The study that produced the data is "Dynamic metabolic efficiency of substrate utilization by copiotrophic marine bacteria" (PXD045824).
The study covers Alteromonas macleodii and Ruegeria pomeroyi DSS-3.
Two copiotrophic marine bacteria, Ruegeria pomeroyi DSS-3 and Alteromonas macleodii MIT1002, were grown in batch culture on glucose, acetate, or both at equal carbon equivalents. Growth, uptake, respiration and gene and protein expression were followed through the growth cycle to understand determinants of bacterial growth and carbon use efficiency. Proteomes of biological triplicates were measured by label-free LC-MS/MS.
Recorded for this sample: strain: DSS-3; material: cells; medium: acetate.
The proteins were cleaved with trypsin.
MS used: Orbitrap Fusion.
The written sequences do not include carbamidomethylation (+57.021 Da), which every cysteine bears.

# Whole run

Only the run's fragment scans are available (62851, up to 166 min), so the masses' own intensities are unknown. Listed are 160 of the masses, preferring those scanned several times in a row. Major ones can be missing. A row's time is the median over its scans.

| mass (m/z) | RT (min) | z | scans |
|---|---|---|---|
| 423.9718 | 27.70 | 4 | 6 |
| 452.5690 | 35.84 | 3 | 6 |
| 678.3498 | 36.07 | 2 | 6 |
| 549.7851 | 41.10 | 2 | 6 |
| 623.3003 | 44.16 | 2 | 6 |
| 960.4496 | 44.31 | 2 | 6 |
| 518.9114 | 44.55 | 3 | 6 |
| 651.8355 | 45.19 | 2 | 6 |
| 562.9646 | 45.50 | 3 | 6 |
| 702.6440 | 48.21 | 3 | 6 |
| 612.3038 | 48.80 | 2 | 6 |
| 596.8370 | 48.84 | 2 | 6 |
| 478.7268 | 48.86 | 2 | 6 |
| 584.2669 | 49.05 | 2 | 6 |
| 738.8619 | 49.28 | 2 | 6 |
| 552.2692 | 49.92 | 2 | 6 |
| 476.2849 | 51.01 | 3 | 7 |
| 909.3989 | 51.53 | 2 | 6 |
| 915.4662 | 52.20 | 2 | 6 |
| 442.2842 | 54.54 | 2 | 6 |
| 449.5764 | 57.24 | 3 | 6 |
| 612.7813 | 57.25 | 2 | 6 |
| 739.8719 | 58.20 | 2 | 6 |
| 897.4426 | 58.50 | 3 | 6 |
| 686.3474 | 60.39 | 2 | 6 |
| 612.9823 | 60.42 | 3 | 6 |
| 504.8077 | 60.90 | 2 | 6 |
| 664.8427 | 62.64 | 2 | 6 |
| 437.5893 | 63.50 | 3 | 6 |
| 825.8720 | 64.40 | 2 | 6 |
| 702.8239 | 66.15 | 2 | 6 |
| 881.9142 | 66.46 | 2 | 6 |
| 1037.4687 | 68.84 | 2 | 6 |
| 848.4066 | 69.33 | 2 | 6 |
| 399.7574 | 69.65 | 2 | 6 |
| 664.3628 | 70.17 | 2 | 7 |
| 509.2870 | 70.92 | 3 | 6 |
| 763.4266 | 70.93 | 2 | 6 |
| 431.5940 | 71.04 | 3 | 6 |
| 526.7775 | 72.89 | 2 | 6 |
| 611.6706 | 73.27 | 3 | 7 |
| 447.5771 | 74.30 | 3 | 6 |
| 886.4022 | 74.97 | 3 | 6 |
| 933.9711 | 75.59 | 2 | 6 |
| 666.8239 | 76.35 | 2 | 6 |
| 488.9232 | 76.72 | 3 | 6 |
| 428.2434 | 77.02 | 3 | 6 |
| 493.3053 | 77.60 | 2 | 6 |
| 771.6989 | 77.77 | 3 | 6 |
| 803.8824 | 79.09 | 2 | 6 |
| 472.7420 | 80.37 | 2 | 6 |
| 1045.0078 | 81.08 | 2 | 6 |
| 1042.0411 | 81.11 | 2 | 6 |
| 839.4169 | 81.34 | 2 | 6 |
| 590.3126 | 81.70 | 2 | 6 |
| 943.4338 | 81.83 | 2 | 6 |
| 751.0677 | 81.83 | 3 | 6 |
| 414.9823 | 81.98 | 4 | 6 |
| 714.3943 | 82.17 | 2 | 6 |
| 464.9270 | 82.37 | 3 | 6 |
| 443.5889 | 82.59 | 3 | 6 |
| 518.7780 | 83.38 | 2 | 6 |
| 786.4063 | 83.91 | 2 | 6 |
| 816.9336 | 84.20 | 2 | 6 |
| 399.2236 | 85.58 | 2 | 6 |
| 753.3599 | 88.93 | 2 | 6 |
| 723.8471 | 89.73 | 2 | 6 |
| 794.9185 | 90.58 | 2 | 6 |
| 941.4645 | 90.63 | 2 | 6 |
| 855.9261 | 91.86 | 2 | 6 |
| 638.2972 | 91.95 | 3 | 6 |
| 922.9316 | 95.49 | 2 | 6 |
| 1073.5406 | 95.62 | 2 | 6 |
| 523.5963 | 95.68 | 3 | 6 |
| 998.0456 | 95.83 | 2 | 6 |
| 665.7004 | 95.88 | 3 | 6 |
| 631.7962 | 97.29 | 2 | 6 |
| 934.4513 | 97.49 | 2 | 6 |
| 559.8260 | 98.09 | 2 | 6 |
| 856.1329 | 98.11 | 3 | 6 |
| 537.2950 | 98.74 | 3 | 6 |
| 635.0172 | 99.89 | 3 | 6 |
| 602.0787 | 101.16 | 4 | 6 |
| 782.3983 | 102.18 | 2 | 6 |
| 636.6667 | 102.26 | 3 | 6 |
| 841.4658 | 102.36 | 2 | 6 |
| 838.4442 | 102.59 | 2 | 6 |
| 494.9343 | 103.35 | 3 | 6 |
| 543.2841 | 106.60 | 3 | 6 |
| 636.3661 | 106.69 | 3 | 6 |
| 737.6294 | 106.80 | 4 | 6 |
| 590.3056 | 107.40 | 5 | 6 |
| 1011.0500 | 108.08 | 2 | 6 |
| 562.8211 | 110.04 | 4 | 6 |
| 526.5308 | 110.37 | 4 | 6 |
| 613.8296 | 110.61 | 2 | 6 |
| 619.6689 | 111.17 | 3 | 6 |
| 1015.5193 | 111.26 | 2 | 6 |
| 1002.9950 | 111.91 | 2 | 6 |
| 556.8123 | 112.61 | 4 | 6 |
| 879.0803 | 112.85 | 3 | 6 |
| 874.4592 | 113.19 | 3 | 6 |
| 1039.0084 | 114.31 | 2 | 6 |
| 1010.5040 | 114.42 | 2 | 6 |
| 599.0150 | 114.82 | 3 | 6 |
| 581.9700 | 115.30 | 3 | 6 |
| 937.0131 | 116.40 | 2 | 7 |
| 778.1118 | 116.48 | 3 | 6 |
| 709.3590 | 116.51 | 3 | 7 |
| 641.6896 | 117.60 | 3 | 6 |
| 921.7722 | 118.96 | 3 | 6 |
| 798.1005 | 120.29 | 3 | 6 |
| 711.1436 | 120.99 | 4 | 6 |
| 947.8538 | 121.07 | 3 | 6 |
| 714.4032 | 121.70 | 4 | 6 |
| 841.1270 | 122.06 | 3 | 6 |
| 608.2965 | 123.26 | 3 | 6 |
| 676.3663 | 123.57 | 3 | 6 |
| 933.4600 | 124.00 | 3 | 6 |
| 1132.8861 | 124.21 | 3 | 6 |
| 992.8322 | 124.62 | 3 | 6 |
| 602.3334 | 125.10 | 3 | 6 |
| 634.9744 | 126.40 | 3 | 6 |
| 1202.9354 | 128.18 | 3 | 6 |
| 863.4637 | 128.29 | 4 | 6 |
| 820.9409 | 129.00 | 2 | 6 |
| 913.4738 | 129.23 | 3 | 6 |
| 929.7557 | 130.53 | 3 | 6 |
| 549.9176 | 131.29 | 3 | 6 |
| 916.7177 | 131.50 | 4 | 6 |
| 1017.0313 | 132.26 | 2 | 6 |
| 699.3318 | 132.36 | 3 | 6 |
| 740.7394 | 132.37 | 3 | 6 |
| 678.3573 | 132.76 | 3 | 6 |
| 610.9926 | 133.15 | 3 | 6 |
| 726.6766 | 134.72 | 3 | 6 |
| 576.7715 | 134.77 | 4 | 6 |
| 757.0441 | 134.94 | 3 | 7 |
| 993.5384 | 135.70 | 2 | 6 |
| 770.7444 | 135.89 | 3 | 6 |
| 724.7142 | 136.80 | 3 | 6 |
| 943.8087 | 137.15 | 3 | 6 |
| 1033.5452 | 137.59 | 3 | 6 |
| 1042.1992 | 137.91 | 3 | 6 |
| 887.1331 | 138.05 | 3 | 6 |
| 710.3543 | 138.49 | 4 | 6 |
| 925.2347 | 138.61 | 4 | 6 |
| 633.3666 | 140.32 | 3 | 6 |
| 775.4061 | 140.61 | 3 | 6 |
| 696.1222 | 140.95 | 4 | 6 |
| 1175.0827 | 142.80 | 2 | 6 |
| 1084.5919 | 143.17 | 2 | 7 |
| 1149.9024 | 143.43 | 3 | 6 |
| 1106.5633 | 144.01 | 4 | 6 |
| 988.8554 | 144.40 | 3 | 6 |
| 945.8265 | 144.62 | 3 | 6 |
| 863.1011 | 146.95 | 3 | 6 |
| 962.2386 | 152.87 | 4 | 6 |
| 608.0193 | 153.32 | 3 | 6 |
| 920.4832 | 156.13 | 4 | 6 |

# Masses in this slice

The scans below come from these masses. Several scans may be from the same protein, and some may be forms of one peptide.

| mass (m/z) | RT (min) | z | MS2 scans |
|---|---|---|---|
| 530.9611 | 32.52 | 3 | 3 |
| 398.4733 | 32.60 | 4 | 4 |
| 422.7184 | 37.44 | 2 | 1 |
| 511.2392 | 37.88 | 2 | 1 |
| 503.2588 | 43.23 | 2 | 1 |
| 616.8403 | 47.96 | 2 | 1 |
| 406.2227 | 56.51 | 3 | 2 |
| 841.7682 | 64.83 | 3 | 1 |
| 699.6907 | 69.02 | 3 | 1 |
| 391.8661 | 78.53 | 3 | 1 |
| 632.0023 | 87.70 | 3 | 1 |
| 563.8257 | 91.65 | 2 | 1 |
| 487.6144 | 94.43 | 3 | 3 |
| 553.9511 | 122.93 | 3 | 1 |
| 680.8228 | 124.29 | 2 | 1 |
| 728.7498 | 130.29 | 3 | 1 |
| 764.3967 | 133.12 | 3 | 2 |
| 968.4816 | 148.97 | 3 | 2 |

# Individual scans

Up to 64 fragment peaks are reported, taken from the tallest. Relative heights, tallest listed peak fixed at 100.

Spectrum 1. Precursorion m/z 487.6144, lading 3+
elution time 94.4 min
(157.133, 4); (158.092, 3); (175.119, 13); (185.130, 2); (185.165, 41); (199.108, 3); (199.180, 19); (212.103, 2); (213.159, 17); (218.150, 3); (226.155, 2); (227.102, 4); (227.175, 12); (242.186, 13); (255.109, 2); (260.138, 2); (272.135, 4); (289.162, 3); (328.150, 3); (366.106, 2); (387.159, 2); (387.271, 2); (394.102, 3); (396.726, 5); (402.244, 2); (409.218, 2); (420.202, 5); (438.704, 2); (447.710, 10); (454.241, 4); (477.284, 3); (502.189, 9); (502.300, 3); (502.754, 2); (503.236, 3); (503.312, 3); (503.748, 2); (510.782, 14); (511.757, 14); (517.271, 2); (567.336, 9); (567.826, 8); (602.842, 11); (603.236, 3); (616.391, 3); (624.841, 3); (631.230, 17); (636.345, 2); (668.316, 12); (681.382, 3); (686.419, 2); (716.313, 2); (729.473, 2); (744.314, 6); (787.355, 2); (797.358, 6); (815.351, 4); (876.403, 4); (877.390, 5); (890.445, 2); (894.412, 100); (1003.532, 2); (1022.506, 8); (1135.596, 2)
Top hit: VLLLKPETFMNR
Match confidence: very high
Protein: Peptidyl-tRNA hydrolase (pth, Q5LV91)
Identified fragments:
894.412  y(7)
185.165  a(2)
199.180  LL-28 internal
213.159  b(2)
511.757  y(8)^2
242.186  LK internal
175.119  y(1)
227.175  LL internal
668.316  y(5)
447.710  y(7)^2
1022.506  y(8)
797.358  y(6)
877.390  y(7)-17
420.202  y(3)
272.135  y(2)-17
227.102  PE internal
876.403  y(7)-18
289.162  y(2)
681.382  y(11)^2
624.841  y(10)^2
328.150  PET internal
158.092  y(1)-17
199.108  PE-28 internal
1135.596  y(9)
438.704  y(7)-18^2
502.754  y(8)-18^2
226.155  KP internal

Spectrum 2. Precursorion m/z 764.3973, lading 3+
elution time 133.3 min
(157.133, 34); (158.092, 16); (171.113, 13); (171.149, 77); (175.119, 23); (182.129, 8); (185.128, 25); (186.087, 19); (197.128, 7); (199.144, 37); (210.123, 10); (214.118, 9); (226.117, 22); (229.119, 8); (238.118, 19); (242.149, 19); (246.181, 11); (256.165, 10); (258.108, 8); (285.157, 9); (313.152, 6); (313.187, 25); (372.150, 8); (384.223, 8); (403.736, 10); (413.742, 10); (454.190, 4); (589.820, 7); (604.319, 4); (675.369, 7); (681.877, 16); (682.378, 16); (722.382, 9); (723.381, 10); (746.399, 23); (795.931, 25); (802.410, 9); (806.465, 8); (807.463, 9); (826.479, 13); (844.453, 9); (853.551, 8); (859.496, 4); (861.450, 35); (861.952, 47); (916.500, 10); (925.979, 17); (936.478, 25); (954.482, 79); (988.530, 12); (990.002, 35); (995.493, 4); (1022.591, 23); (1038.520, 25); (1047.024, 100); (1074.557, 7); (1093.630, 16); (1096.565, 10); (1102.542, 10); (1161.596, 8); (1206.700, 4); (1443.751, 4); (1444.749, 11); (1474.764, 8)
Top hit: VVNAGEMVEALSGLDRFNLTR
Match confidence: very high
Protein: Nodulation protein NodH (SPO0034, Q5LWI6)
Identified fragments:
1047.024  y(19)^2
954.482  y(17)^2
171.149  a(2)
861.952  y(15)^2 isotope
199.144  b(2)
861.450  y(15)^2
990.002  y(18)^2
157.133  AL-28 internal
795.931  y(14)^2
1038.520  y(19)-17^2
185.128  AL internal
313.187  b(3)
175.119  y(1)
746.399  y(13)^2
186.087  NA internal
925.979  y(16)^2
682.378  y(12)^2 isotope
158.092  y(1)-17
681.877  y(12)^2
171.113  GL internal
403.736  y(6)^2
1096.565  y(20)^2
285.157  VNA internal
214.118  VN internal
1474.764  y(13)-17
372.150  NAGE internal
384.223  b(4)
1161.596  y(10)-17
806.465  y(6)
229.119  VE internal
258.108  AGE internal
1074.557  y(9)-17
589.820  y(10)^2

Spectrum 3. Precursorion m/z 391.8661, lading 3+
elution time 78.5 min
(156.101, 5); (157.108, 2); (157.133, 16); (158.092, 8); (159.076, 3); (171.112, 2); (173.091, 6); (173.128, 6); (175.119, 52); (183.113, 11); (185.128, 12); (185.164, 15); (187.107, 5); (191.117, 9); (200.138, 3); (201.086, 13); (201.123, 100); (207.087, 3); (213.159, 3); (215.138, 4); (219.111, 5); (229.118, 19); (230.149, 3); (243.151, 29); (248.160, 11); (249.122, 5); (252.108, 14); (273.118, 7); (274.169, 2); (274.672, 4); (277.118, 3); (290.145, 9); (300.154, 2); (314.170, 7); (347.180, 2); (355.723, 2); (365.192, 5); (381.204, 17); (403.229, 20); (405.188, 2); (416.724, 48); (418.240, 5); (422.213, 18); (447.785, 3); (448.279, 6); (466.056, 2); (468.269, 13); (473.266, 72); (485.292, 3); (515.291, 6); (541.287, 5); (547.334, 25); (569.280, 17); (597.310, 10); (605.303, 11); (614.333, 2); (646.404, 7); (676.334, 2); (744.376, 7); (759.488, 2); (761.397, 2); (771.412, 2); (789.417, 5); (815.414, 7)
Top hit: HNIGFMALDR
Match confidence: very high
Protein: Peptidyl-tRNA hydrolase (pth, Q5LV91)
Identified fragments:
175.119  y(1)
403.229  y(3)
422.213  b(4)
569.280  b(5)
252.108  b(2)
605.303  y(5)
290.145  y(2)
158.092  y(1)-17
273.118  y(2)-17
541.287  a(5)
365.192  b(3)
300.154  ALD internal
347.180  b(3)-18
157.108  y(1)-18
405.188  b(4)-17

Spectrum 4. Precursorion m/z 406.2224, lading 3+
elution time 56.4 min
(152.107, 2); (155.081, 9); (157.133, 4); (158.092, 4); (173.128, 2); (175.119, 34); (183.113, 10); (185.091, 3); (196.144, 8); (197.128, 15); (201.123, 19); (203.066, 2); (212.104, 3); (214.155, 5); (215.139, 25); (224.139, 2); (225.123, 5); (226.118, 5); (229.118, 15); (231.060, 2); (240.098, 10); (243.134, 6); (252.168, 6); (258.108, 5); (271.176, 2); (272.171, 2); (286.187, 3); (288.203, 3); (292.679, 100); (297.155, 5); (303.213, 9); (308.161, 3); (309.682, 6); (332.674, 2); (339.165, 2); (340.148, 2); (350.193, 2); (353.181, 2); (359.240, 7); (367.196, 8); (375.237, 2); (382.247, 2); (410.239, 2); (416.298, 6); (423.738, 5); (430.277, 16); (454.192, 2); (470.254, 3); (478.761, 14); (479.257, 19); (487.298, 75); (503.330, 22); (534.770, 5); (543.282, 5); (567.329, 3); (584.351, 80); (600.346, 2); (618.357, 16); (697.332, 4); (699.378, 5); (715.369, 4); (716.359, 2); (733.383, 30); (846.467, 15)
Top hit: LEQLDDSLKR
Match confidence: very high
Protein: Nodulation protein NodH (SPO0034, Q5LWI6)
Identified fragments:
175.119  y(1)
733.383  y(6)
215.139  a(2)
503.330  y(4)
479.257  y(8)-17^2
618.357  y(5)
846.467  y(7)
478.761  y(8)-18^2
303.213  y(2)
367.196  y(6)^2
243.134  b(2)
309.682  y(5)^2
416.298  y(3)
252.168  y(4)^2
423.738  y(7)^2
543.282  y(9)-18^2
225.123  b(2)-18
158.092  y(1)-17
715.369  y(6)-18
286.187  y(2)-17
716.359  y(6)-17
600.346  y(5)-18
353.181  b(3)-18

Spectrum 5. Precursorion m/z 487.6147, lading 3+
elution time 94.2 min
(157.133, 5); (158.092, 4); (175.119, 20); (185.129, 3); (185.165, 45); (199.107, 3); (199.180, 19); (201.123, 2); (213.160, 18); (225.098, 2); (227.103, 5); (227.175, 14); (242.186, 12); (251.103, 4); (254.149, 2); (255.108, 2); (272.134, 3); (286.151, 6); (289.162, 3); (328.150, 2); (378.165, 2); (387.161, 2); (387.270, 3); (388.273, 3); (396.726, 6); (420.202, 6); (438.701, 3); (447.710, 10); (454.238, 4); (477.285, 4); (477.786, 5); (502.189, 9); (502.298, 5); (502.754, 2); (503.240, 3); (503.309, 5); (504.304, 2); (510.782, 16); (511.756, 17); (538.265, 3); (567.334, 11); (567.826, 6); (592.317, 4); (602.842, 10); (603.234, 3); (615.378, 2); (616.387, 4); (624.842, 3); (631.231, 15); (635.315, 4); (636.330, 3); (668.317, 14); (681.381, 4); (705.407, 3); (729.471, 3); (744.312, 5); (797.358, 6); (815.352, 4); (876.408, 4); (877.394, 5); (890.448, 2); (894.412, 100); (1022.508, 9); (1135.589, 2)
Same precursor as scan 1 and at about the same time. Recurring here: that scan's y(6), y(7), y(7)^2, y(8), y(8)^2, y(9), y(10)^2 and y(11)^2.
Top hit: VLLLKPETFMNR
Match confidence: very high
Protein: Peptidyl-tRNA hydrolase (pth, Q5LV91)
Identified fragments:
894.412  y(7)
185.165  a(2)
175.119  y(1)
199.180  LL-28 internal
213.160  b(2)
511.756  y(8)^2
668.317  y(5)
227.175  LL internal
242.186  LK internal
447.710  y(7)^2
1022.508  y(8)
797.358  y(6)
420.202  y(3)
877.394  y(7)-17
227.103  PE internal
876.408  y(7)-18
158.092  y(1)-17
681.381  y(11)^2
503.240  y(8)-17^2
272.134  y(2)-17
624.842  y(10)^2
199.107  PE-28 internal
289.162  y(2)
438.701  y(7)-18^2
1135.589  y(9)
378.165  ETF internal
328.150  PET internal
502.754  y(8)-18^2

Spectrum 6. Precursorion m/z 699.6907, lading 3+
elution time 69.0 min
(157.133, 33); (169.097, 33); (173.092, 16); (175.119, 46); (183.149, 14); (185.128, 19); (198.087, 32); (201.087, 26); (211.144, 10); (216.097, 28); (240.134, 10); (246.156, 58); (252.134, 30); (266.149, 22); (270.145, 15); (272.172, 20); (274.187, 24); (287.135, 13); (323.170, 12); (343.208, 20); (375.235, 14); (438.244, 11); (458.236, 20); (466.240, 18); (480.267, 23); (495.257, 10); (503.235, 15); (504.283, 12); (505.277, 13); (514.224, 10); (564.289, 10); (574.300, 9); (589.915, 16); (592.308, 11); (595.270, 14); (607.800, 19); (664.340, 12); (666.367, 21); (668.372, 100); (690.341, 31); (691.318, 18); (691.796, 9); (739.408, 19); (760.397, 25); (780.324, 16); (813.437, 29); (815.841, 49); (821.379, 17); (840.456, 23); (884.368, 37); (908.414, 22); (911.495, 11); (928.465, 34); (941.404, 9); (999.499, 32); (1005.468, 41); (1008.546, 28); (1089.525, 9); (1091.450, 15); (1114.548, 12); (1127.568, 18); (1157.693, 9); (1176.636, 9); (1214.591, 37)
Top hit: AEEPPAPAASPAPATAPLPDAR
Match confidence: very high
Protein: Peptidyl-tRNA hydrolase (pth, Q5LV91)
Identified fragments:
668.372  y(6)
246.156  y(2)
175.119  y(1)
252.134  PAT-18 internal
1008.546  y(10)
201.087  b(2)
840.456  y(8)
266.149  PPA internal
458.236  y(4)
739.408  y(7)
173.092  a(2)
270.145  PAT internal
595.270  b(6)
505.277  PPAPAA internal
911.495  y(9)
240.134  APA internal
495.257  PAPAAS internal
1176.636  y(12)
1089.525  b(12)
Probably co-isolated: ALSGAADFSVHAPR, 2+, precursor 699.86. Ions: b(2) 185.128, y(2) 272.172, y(3) 343.208, y(4) 480.267, y(6) 666.367, y(7) 813.437, y(8) 928.465, y(9) 999.499, y(12) 1214.591

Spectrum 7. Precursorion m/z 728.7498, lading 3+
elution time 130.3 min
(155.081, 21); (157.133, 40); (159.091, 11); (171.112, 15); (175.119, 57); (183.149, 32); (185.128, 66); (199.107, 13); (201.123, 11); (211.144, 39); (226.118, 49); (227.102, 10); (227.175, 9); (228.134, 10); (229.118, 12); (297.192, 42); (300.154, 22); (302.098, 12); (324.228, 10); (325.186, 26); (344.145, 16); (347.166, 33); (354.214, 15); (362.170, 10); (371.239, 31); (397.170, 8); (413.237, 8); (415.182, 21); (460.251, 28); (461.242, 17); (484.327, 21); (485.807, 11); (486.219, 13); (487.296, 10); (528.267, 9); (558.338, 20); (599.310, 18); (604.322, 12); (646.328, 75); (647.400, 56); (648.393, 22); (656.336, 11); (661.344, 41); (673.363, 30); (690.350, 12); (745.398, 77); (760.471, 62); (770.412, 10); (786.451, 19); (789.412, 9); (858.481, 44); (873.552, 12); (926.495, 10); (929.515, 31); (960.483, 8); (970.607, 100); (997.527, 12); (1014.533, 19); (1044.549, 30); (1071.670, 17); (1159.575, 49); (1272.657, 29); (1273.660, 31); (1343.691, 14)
Top hit: GPAVPTYVTGAVTPLIYLPVR
Match confidence: very high
Protein: Nodulation protein NodH (SPO0034, Q5LWI6)
Identified fragments:
970.607  y(8)
760.471  y(6)
175.119  y(1)
226.118  b(3)
297.192  a(4)
371.239  y(3)
325.186  b(4)
484.327  y(4)
155.081  b(2)
1014.533  b(11)
461.242  VPTY internal
354.214  y(3)-17
873.552  y(7)
485.807  y(8)^2
228.134  GAV internal
362.170  PTY internal
324.228  PLI internal

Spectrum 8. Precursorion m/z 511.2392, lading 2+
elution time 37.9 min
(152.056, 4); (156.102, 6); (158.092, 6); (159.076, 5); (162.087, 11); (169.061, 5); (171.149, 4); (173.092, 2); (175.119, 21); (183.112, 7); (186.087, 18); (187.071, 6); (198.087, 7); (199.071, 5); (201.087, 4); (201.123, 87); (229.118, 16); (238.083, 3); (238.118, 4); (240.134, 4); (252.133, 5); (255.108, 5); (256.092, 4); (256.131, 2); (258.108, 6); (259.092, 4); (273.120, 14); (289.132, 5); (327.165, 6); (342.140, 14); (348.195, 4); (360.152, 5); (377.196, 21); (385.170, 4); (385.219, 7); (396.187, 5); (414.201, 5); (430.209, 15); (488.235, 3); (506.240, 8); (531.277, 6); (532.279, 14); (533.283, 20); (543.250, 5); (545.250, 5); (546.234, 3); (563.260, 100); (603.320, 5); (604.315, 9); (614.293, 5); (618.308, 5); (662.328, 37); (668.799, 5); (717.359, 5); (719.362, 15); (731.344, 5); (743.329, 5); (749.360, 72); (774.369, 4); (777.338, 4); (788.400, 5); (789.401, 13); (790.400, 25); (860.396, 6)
Top hit: SGQSVGEAMR
Match confidence: very high
Protein: Peptidyl-tRNA hydrolase (pth, Q5LV91)
Identified fragments:
563.260  y(5)
749.360  y(7)
662.328  y(6)
175.119  y(1)
377.196  y(3)
186.087  GQ internal
430.209  y(8)-18^2
273.120  b(3)
342.140  b(4)-18
506.240  y(4)
860.396  y(8)-17
158.092  y(1)-17
187.071  GE internal
258.108  GEA internal
169.061  GE-18 internal
360.152  b(4)
255.108  b(3)-18
289.132  y(2)-17
731.344  y(7)-18
159.076  GE-28 internal
545.250  y(5)-18
201.087  EA internal
256.092  b(3)-17
546.234  y(5)-17
173.092  EA-28 internal

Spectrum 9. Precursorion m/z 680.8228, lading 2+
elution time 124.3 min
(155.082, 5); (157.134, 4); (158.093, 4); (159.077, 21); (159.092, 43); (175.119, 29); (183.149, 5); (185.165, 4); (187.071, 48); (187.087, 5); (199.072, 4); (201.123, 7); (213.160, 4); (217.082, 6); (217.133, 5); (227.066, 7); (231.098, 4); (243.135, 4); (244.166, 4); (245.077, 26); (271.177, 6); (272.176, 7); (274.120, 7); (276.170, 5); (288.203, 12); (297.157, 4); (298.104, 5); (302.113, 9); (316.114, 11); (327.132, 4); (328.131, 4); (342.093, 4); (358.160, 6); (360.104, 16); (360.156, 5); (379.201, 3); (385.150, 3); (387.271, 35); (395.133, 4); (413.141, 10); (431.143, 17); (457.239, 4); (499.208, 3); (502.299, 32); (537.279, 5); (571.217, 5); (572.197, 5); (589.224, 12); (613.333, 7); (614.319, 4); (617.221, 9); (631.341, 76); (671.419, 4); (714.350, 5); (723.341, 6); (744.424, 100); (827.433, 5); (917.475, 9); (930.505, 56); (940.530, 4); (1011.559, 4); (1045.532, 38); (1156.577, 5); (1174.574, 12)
Top hit: ADEDWLEDVLR
Match confidence: very high
Protein: Peptidyl-tRNA hydrolase (pth, Q5LV91)
Identified fragments:
744.424  y(6)
631.341  y(5)
930.505  y(7)
187.071  b(2)
159.092  imm W
1045.532  y(8)
387.271  y(3)
502.299  y(4)
175.119  y(1)
245.077  DE internal
159.077  a(2)
431.143  b(4)
360.104  DED internal
288.203  y(2)
1174.574  y(9)
589.224  a(5)
316.114  b(3)
302.113  DW internal
617.221  b(5)
613.333  y(5)-18
274.120  DW-28 internal
227.066  DE-18 internal
217.082  DE-28 internal
271.177  y(2)-17
358.160  LED internal
298.104  b(3)-18
185.165  VL-28 internal
342.093  DED-18 internal
243.135  LE internal
213.160  VL internal
158.093  y(1)-17
457.239  y(7)-17^2
614.319  y(5)-17

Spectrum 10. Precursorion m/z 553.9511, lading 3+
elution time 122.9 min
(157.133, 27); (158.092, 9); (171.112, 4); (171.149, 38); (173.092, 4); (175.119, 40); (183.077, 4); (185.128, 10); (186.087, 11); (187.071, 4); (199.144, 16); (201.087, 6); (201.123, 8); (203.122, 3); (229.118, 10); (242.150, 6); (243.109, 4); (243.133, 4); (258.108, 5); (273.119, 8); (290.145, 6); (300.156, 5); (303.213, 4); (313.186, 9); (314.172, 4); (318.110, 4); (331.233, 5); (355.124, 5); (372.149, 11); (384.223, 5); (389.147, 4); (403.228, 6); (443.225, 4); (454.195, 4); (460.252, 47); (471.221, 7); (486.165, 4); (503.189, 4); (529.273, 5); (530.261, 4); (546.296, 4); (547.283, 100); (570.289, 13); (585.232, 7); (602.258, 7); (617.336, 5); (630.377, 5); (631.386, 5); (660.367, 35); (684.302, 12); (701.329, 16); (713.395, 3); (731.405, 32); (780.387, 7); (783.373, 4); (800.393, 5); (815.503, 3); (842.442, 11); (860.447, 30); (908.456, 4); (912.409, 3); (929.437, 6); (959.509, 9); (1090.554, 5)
Compared with scan 2, the neutral mass is about 631.34 Da lighter. Recurring here: scan 2's b(2), b(3), b(4) and y(1).
Top hit: VVNAGEMVEALSGLDR
Match confidence: very high
Protein: Nodulation protein NodH (SPO0034, Q5LWI6)
Identified fragments:
547.283  y(5)
460.252  y(4)
175.119  y(1)
171.149  a(2)
660.367  y(6)
731.405  y(7)
860.447  y(8)
157.133  AL-28 internal
701.329  b(7)
199.144  b(2)
570.289  b(6)
684.302  b(7)-17
186.087  NA internal
842.442  y(8)-18
372.149  NAGE internal
229.118  VE internal
185.128  AL internal
959.509  y(9)
158.092  y(1)-17
313.186  b(3)
201.123  LS internal
273.119  y(2)-17
290.145  y(2)
403.228  y(3)
201.087  EA internal
929.437  b(9)
300.156  VEA internal
529.273  y(5)-18
258.108  AGE internal
1090.554  y(10)
384.223  b(4)
800.393  b(8)
187.071  GE internal
243.109  NAG internal
783.373  b(8)-17
443.225  y(4)-17
318.110  GEM internal
171.112  GL internal
530.261  y(5)-17
314.172  EAL internal
173.092  EA-28 internal
389.147  AGEM internal
183.077  EA-18 internal
713.395  y(7)-18
912.409  b(9)-17

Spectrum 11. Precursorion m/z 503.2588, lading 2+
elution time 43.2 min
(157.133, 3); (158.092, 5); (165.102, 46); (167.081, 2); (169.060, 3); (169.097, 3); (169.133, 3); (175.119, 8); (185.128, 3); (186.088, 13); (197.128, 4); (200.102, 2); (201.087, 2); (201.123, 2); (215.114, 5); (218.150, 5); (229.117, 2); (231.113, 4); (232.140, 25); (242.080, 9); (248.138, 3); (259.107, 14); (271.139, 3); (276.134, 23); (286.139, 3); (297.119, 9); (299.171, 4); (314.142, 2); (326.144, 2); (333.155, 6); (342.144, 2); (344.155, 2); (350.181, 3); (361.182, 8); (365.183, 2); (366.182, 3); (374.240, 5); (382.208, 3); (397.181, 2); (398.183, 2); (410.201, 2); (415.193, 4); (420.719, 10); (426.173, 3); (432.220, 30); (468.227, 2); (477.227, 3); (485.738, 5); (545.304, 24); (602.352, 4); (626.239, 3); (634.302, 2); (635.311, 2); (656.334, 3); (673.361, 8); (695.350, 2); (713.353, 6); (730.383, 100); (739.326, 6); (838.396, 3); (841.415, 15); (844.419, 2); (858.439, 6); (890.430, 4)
Top hit: FQGQIAEGR
Match confidence: very high
Protein: Peptidyl-tRNA hydrolase (pth, Q5LV91)
Identified fragments:
730.383  y(7)
432.220  y(4)
232.140  y(2)
545.304  y(5)
276.134  b(2)
841.415  y(8)-17
259.107  b(2)-17
186.088  QG internal
420.719  y(8)-18^2
673.361  y(6)
361.182  y(3)
175.119  y(1)
858.439  y(8)
333.155  b(3)
713.353  y(7)-17
215.114  y(2)-17
158.092  y(1)-17
299.171  GQI internal
415.193  y(4)-17
185.128  IA internal
656.334  y(6)-17
248.138  a(2)
157.133  IA-28 internal
344.155  y(3)-17
201.087  AE internal

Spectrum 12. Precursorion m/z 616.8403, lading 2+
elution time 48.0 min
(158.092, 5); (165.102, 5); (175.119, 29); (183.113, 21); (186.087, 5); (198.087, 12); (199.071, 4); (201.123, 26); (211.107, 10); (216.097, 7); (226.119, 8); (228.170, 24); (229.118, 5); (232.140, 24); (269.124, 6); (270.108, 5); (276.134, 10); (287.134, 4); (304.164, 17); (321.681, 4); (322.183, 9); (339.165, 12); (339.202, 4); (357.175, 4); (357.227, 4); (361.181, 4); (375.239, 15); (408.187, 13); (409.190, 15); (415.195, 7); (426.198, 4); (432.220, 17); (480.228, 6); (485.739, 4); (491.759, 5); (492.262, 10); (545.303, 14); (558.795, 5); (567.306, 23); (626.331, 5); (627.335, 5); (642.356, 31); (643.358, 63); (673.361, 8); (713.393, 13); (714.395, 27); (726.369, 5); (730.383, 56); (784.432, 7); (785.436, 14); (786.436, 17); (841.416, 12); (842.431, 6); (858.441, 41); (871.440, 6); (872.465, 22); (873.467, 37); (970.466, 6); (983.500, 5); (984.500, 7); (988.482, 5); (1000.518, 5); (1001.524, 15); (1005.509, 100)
Compared with scan 11, the neutral mass is about 227.16 Da heavier. Recurring here: that scan's y(1), y(2), y(3), y(4), y(5), y(6), y(7) and y(8).
Top hit: VKFQGQIAEGR
Match confidence: very high
Protein: Peptidyl-tRNA hydrolase (pth, Q5LV91)
Identified fragments:
1005.509  y(9)
730.383  y(7)
858.441  y(8)
175.119  y(1)
232.140  y(2)
228.170  b(2)
567.306  y(10)^2
432.220  y(4)
375.239  b(3)
545.303  y(5)
841.416  y(8)-17
276.134  FQ internal
673.361  y(6)
415.195  y(4)-17
784.432  b(7)-17
558.795  y(10)-17^2
158.092  y(1)-17
186.087  QG internal
988.482  y(9)-17
357.227  b(3)-18
361.181  y(3)

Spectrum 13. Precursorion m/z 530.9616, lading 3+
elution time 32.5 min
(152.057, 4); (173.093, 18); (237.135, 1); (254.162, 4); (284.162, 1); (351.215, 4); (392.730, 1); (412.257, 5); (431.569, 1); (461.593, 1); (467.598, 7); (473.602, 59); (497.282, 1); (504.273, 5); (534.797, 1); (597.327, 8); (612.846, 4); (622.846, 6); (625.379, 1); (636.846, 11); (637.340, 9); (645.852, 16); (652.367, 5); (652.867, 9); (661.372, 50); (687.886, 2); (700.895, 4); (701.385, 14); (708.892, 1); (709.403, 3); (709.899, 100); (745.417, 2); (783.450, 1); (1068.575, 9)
Top hit: TAPPRPSTGTGRPPAK
Match confidence: very high
Protein: Peptidyl-tRNA hydrolase (pth, Q5LV91)
Identified fragments:
709.899  y(14)^2
473.602  y(14)^3
661.372  y(13)^2
173.093  b(2)
701.385  y(14)-17^2
1068.575  y(11)
412.257  y(4)
652.367  y(13)-18^2
351.215  PPR internal
254.162  PR internal
700.895  y(14)-18^2
612.846  y(12)^2
709.403  y(7)-17
745.417  y(15)^2
497.282  y(15)^3
783.450  y(8)
534.797  y(11)^2
625.379  y(6)

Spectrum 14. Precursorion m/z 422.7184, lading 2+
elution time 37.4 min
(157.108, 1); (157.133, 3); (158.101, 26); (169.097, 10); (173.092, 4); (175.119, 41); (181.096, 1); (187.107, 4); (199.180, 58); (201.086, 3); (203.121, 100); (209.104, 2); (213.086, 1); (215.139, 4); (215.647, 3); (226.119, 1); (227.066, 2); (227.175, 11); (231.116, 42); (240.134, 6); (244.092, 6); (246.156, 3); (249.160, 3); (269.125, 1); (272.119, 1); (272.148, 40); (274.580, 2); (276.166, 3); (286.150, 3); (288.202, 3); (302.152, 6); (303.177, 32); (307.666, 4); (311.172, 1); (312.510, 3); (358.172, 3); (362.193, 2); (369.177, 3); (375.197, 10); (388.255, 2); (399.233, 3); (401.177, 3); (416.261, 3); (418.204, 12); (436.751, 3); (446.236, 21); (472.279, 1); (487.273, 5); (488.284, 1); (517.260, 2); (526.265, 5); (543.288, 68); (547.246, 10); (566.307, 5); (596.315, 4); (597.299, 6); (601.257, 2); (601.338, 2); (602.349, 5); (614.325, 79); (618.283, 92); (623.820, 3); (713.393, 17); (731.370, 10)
Top hit: MVAPAAER
Match confidence: high
Protein: Methyltransferase (SPO0641, Q5LVQ9)
Identified fragments:
203.121  a(2)
614.325  y(6)
543.288  y(5)
231.116  b(2)
175.119  y(1)
272.148  y(5)^2
446.236  y(4)
713.393  y(7)
169.097  AP internal
375.197  y(3)
597.299  y(6)-17
302.152  b(3)
240.134  APA internal
526.265  y(5)-17
173.092  AE-28 internal
307.666  y(6)^2
596.315  y(6)-18
286.150  y(2)-18
358.172  y(3)-17
201.086  AE internal
369.177  PAAE internal
311.172  APAA internal
157.108  y(1)-18
Probably co-isolated: LIAEDGAR, 2+, precursor 422.73. Ions: b(2) 227.175, y(2) 246.156, y(3) 303.177, y(4) 418.204, y(5) 547.246, y(6) 618.283, y(7) 731.370

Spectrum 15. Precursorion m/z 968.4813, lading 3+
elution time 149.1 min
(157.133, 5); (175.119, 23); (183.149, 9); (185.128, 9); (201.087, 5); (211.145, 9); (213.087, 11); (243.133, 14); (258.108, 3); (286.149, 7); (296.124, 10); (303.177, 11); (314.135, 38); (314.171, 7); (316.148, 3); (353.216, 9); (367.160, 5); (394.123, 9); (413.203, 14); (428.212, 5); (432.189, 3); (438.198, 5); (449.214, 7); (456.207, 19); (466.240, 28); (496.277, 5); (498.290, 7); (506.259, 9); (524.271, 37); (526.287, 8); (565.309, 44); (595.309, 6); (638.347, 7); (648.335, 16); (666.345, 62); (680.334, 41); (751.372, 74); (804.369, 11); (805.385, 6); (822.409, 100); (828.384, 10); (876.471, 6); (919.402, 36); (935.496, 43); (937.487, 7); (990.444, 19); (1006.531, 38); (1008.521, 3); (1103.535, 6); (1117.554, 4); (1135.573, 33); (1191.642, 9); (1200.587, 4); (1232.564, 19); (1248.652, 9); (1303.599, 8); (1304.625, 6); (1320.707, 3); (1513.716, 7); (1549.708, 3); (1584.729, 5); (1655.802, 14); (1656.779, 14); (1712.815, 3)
Top hit: AAPDTPIPLSDIYDDALEALAADVYQR
Match confidence: very high
Protein: Nodulation protein NodH (SPO0034, Q5LWI6)
Identified fragments:
822.409  y(7)
751.372  y(6)
666.345  b(7)
565.309  y(4)
935.496  y(8)
680.334  y(5)
314.135  PDT internal
1006.531  y(9)
524.271  PDTPI internal
1135.573  y(10)
466.240  y(3)
175.119  y(1)
456.207  b(5)
648.335  b(7)-18
413.203  PLSD internal
243.133  LE internal
213.087  PD internal
303.177  y(2)
296.124  PDT-18 internal
183.149  PI-28 internal
185.128  AL internal
394.123  YDD internal
1248.652  y(11)
211.145  PI internal
526.287  PLSDI internal
286.149  y(2)-17
314.171  ALE internal
449.214  y(3)-17
638.347  a(7)
805.385  y(7)-17
1584.729  b(15)
438.198  b(5)-18
428.212  a(5)
157.133  AL-28 internal
201.087  EA internal
1117.554  y(10)-18
316.148  LSD internal
258.108  AAD internal
1712.815  y(15)

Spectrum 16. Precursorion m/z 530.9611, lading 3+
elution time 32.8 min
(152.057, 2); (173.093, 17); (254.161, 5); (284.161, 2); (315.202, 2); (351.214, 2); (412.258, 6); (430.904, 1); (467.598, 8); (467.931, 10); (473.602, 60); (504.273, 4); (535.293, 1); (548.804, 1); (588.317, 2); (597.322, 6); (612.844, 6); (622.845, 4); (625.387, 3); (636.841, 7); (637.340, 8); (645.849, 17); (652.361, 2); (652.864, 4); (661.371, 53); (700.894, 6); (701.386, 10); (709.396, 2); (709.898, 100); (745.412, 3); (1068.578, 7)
Same precursor as scan 13 and at about the same time. Shared peaks include scan 13's y(4), y(6), y(11), y(12)^2, y(13)^2, y(14)^2, y(14)^3 and y(15)^2.
Top hit: TAPPRPSTGTGRPPAK
Match confidence: very high
Protein: Peptidyl-tRNA hydrolase (pth, Q5LV91)
Identified fragments:
709.898  y(14)^2
473.602  y(14)^3
661.371  y(13)^2
173.093  b(2)
701.386  y(14)-17^2
1068.578  y(11)
412.258  y(4)
612.844  y(12)^2
700.894  y(14)-18^2
254.161  PR internal
652.864  y(13)-17^2
745.412  y(15)^2
625.387  y(6)
652.361  y(13)-18^2
351.214  PPR internal
709.396  y(7)-17
315.202  y(3)

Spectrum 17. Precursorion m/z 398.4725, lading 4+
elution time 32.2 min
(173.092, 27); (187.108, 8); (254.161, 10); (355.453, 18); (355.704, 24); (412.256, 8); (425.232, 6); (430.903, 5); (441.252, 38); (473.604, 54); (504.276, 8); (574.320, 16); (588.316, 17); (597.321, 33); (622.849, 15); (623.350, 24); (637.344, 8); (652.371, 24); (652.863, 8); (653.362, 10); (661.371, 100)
Same neutral mass as scan 16, in a different charge state. Recurring here: that scan's b(2), y(4), y(13)^2 and y(14)^3.
Top hit: TAPPRPSTGTGRPPAK
Match confidence: low
Protein: Peptidyl-tRNA hydrolase (pth, Q5LV91), if the peptide is right
Identified fragments:
661.371  y(13)^2
473.604  y(14)^3
441.252  y(13)^3
173.092  b(2)
355.704  y(14)^4 isotope
652.371  y(13)-18^2
355.453  y(14)^4
254.161  PR internal
653.362  y(13)-17^2 isotope
652.863  y(13)-17^2
412.256  y(4)

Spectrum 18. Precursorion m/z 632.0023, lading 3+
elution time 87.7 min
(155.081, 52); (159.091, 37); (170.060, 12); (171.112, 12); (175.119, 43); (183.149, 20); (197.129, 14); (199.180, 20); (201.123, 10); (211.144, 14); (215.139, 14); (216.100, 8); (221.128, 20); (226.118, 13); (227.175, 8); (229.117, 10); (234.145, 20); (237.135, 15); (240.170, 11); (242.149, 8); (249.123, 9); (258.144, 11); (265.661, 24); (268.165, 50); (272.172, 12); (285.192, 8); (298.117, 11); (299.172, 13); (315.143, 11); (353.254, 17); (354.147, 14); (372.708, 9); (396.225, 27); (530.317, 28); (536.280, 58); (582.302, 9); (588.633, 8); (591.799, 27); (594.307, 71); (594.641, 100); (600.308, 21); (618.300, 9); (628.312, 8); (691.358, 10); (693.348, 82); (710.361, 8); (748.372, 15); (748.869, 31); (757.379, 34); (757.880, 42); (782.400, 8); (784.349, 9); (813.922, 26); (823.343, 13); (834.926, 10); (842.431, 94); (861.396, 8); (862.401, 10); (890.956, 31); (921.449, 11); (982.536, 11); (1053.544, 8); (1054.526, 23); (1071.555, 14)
Top hit: LPGLQWQPTEVDAQRR
Match confidence: very high
Protein: Methyltransferase (SPO0641, Q5LVQ9)
Identified fragments:
594.641  y(15)^3 isotope
842.431  y(14)^2
693.348  y(11)^2
594.307  y(15)^3
536.280  y(9)^2
155.081  PG internal
268.165  b(3)
175.119  y(1)
757.880  y(12)^2 isotope
159.091  imm W
757.379  y(12)^2
890.956  y(15)^2
748.869  y(12)-17^2
530.317  y(4)
591.799  y(10)-17^2
396.225  PGLQ internal
813.922  y(13)^2
265.661  y(4)^2
1054.526  y(9)-17
600.308  y(10)^2
183.149  a(2)
748.372  y(12)-18^2
1071.555  y(9)
211.144  b(2)
299.172  GLQ internal
226.118  QP internal
171.112  GL internal
315.143  QW internal
240.170  a(3)
229.117  EV internal
201.123  EV-28 internal
372.708  y(6)^2
582.302  PGLQW internal
242.149  LQ internal
628.312  y(5)-17
710.361  PGLQWQ internal
1053.544  y(9)-18

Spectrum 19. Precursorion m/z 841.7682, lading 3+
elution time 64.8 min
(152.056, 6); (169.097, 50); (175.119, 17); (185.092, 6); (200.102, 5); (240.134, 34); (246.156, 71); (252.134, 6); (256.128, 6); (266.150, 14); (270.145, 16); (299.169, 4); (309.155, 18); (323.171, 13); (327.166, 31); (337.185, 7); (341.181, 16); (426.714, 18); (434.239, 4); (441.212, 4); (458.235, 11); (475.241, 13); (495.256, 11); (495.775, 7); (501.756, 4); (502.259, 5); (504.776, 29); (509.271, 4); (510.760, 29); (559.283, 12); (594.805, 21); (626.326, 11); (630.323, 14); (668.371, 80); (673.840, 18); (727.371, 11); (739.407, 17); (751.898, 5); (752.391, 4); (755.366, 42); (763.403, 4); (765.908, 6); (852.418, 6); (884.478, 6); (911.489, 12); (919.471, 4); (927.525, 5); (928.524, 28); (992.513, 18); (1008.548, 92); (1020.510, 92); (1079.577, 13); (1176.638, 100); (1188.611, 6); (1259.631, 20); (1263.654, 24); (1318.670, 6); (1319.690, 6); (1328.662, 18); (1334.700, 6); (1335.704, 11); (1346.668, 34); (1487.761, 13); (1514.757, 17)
Top hit: TPARAEEPPAPAASPAPATAPLPDAR selected as M+1
Match confidence: very high
Protein: Peptidyl-tRNA hydrolase (pth, Q5LV91)
Identified fragments:
1176.638  y(12)
1008.548  y(10)
1020.510  b(10)
668.371  y(6)
246.156  y(2)
169.097  PA internal
755.366  b(7)
1346.668  b(14)
240.134  APA internal
327.166  PAAS internal
510.760  b(10)^2
504.776  y(10)^2
1263.654  y(13)
594.805  b(12)^2
1259.631  b(13)
673.840  b(14)^2
1328.662  b(14)-18
992.513  a(10)
426.714  b(8)^2
175.119  y(1)
1514.757  b(16)
739.407  y(7)
270.145  b(3)
341.181  APAT internal
266.150  PPA internal
630.323  b(13)^2
475.241  b(9)^2
1079.577  y(11)
911.489  y(9)
559.283  b(11)^2
1335.704  y(14) isotope
495.256  PAPAAS internal
458.235  y(4)
626.326  b(6)
727.371  a(7)
337.185  PAPA internal
495.775  y(10)-18^2
1318.670  a(14)
1188.611  b(12)
884.478  y(19)^2
252.134  b(3)-18
1334.700  y(14)
852.418  b(8)
185.092  SP internal
256.128  ASP internal
751.898  y(16)^2
502.259  b(10)-18^2 isotope
509.271  PAPATA internal
434.239  PPAPA internal
441.212  y(4)-17
501.756  b(10)-18^2

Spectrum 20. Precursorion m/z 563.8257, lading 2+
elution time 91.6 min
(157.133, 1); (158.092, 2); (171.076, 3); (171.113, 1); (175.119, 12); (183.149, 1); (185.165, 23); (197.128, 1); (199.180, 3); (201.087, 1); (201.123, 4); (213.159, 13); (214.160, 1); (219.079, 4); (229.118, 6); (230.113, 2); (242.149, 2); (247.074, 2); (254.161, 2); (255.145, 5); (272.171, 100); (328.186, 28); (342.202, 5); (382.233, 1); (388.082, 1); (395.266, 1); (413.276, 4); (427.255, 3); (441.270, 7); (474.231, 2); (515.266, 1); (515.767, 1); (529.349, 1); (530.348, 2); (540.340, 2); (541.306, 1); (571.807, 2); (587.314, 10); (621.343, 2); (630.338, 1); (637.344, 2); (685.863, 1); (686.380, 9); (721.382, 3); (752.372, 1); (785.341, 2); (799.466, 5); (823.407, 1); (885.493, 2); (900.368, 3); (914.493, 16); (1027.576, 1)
Top hit: VLDLVLSDPR
Match confidence: very high
Protein: Nodulation protein NodH (SPO0034, Q5LWI6)
Identified fragments:
272.171  y(2)
328.186  b(3)
185.165  a(2)
914.493  y(8)
213.159  b(2)
175.119  y(1)
587.314  y(5)
686.380  y(6)
441.270  b(4)
229.118  LD internal
799.466  y(7)
342.202  LDL internal
255.145  y(2)-17
413.276  a(4)
201.123  LS internal
474.231  y(4)
158.092  y(1)-17
254.161  y(2)-18
540.340  b(5)
1027.576  y(9)

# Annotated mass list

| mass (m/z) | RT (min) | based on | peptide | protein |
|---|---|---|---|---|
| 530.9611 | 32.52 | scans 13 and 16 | TAPPRPSTGTGRPPAK | pth |
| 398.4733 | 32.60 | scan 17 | TAPPRPSTGTGRPPAK (uncertain) | pth, if the peptide is right |
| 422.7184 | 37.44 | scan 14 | MVAPAAER | Methyltransferase (Q5LVQ9) |
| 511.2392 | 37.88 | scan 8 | SGQSVGEAMR | pth |
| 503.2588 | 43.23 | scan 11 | FQGQIAEGR | pth |
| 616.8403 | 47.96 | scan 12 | VKFQGQIAEGR | pth |
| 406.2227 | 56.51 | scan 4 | LEQLDDSLKR | Nodulation protein NodH (Q5LWI6) |
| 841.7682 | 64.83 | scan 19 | TPARAEEPPAPAASPAPATAPLPDAR selected as M+1 | pth |
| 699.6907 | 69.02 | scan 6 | AEEPPAPAASPAPATAPLPDAR | pth |
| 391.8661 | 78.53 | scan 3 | HNIGFMALDR | pth |
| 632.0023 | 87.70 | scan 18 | LPGLQWQPTEVDAQRR | Methyltransferase (Q5LVQ9) |
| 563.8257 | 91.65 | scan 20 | VLDLVLSDPR | Nodulation protein NodH (Q5LWI6) |
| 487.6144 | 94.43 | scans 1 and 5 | VLLLKPETFMNR | pth |
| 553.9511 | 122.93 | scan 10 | VVNAGEMVEALSGLDR | Nodulation protein NodH (Q5LWI6) |
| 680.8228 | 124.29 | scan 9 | ADEDWLEDVLR | pth |
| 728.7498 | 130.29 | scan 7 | GPAVPTYVTGAVTPLIYLPVR | Nodulation protein NodH (Q5LWI6) |
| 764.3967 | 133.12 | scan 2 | VVNAGEMVEALSGLDRFNLTR | Nodulation protein NodH (Q5LWI6) |
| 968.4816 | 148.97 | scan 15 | AAPDTPIPLSDIYDDALEALAADVYQR | Nodulation protein NodH (Q5LWI6) |

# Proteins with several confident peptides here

- Scans 1, 3, 5, 6, 8, 9, 11, 12, 13, 16 and 19: 9 peptides of Peptidyl-tRNA hydrolase (pth, Q5LV91). These scans cover residues 19-28, 40-50, 56-77, 152-162 and 187-228 of its 239 residues. Scan 17 may belong here too.
- Scans 2, 4, 7, 10, 15 and 20: 6 peptides of Nodulation protein NodH (SPO0034, Q5LWI6). These scans cover residues 90-99, 197-206, 216-236, 245-265 and 438-464 of its 479 residues.
- Scans 14 and 18: 2 peptides of Methyltransferase (SPO0641, Q5LVQ9). These scans cover residues 20-27 and 64-79 of its 216 residues.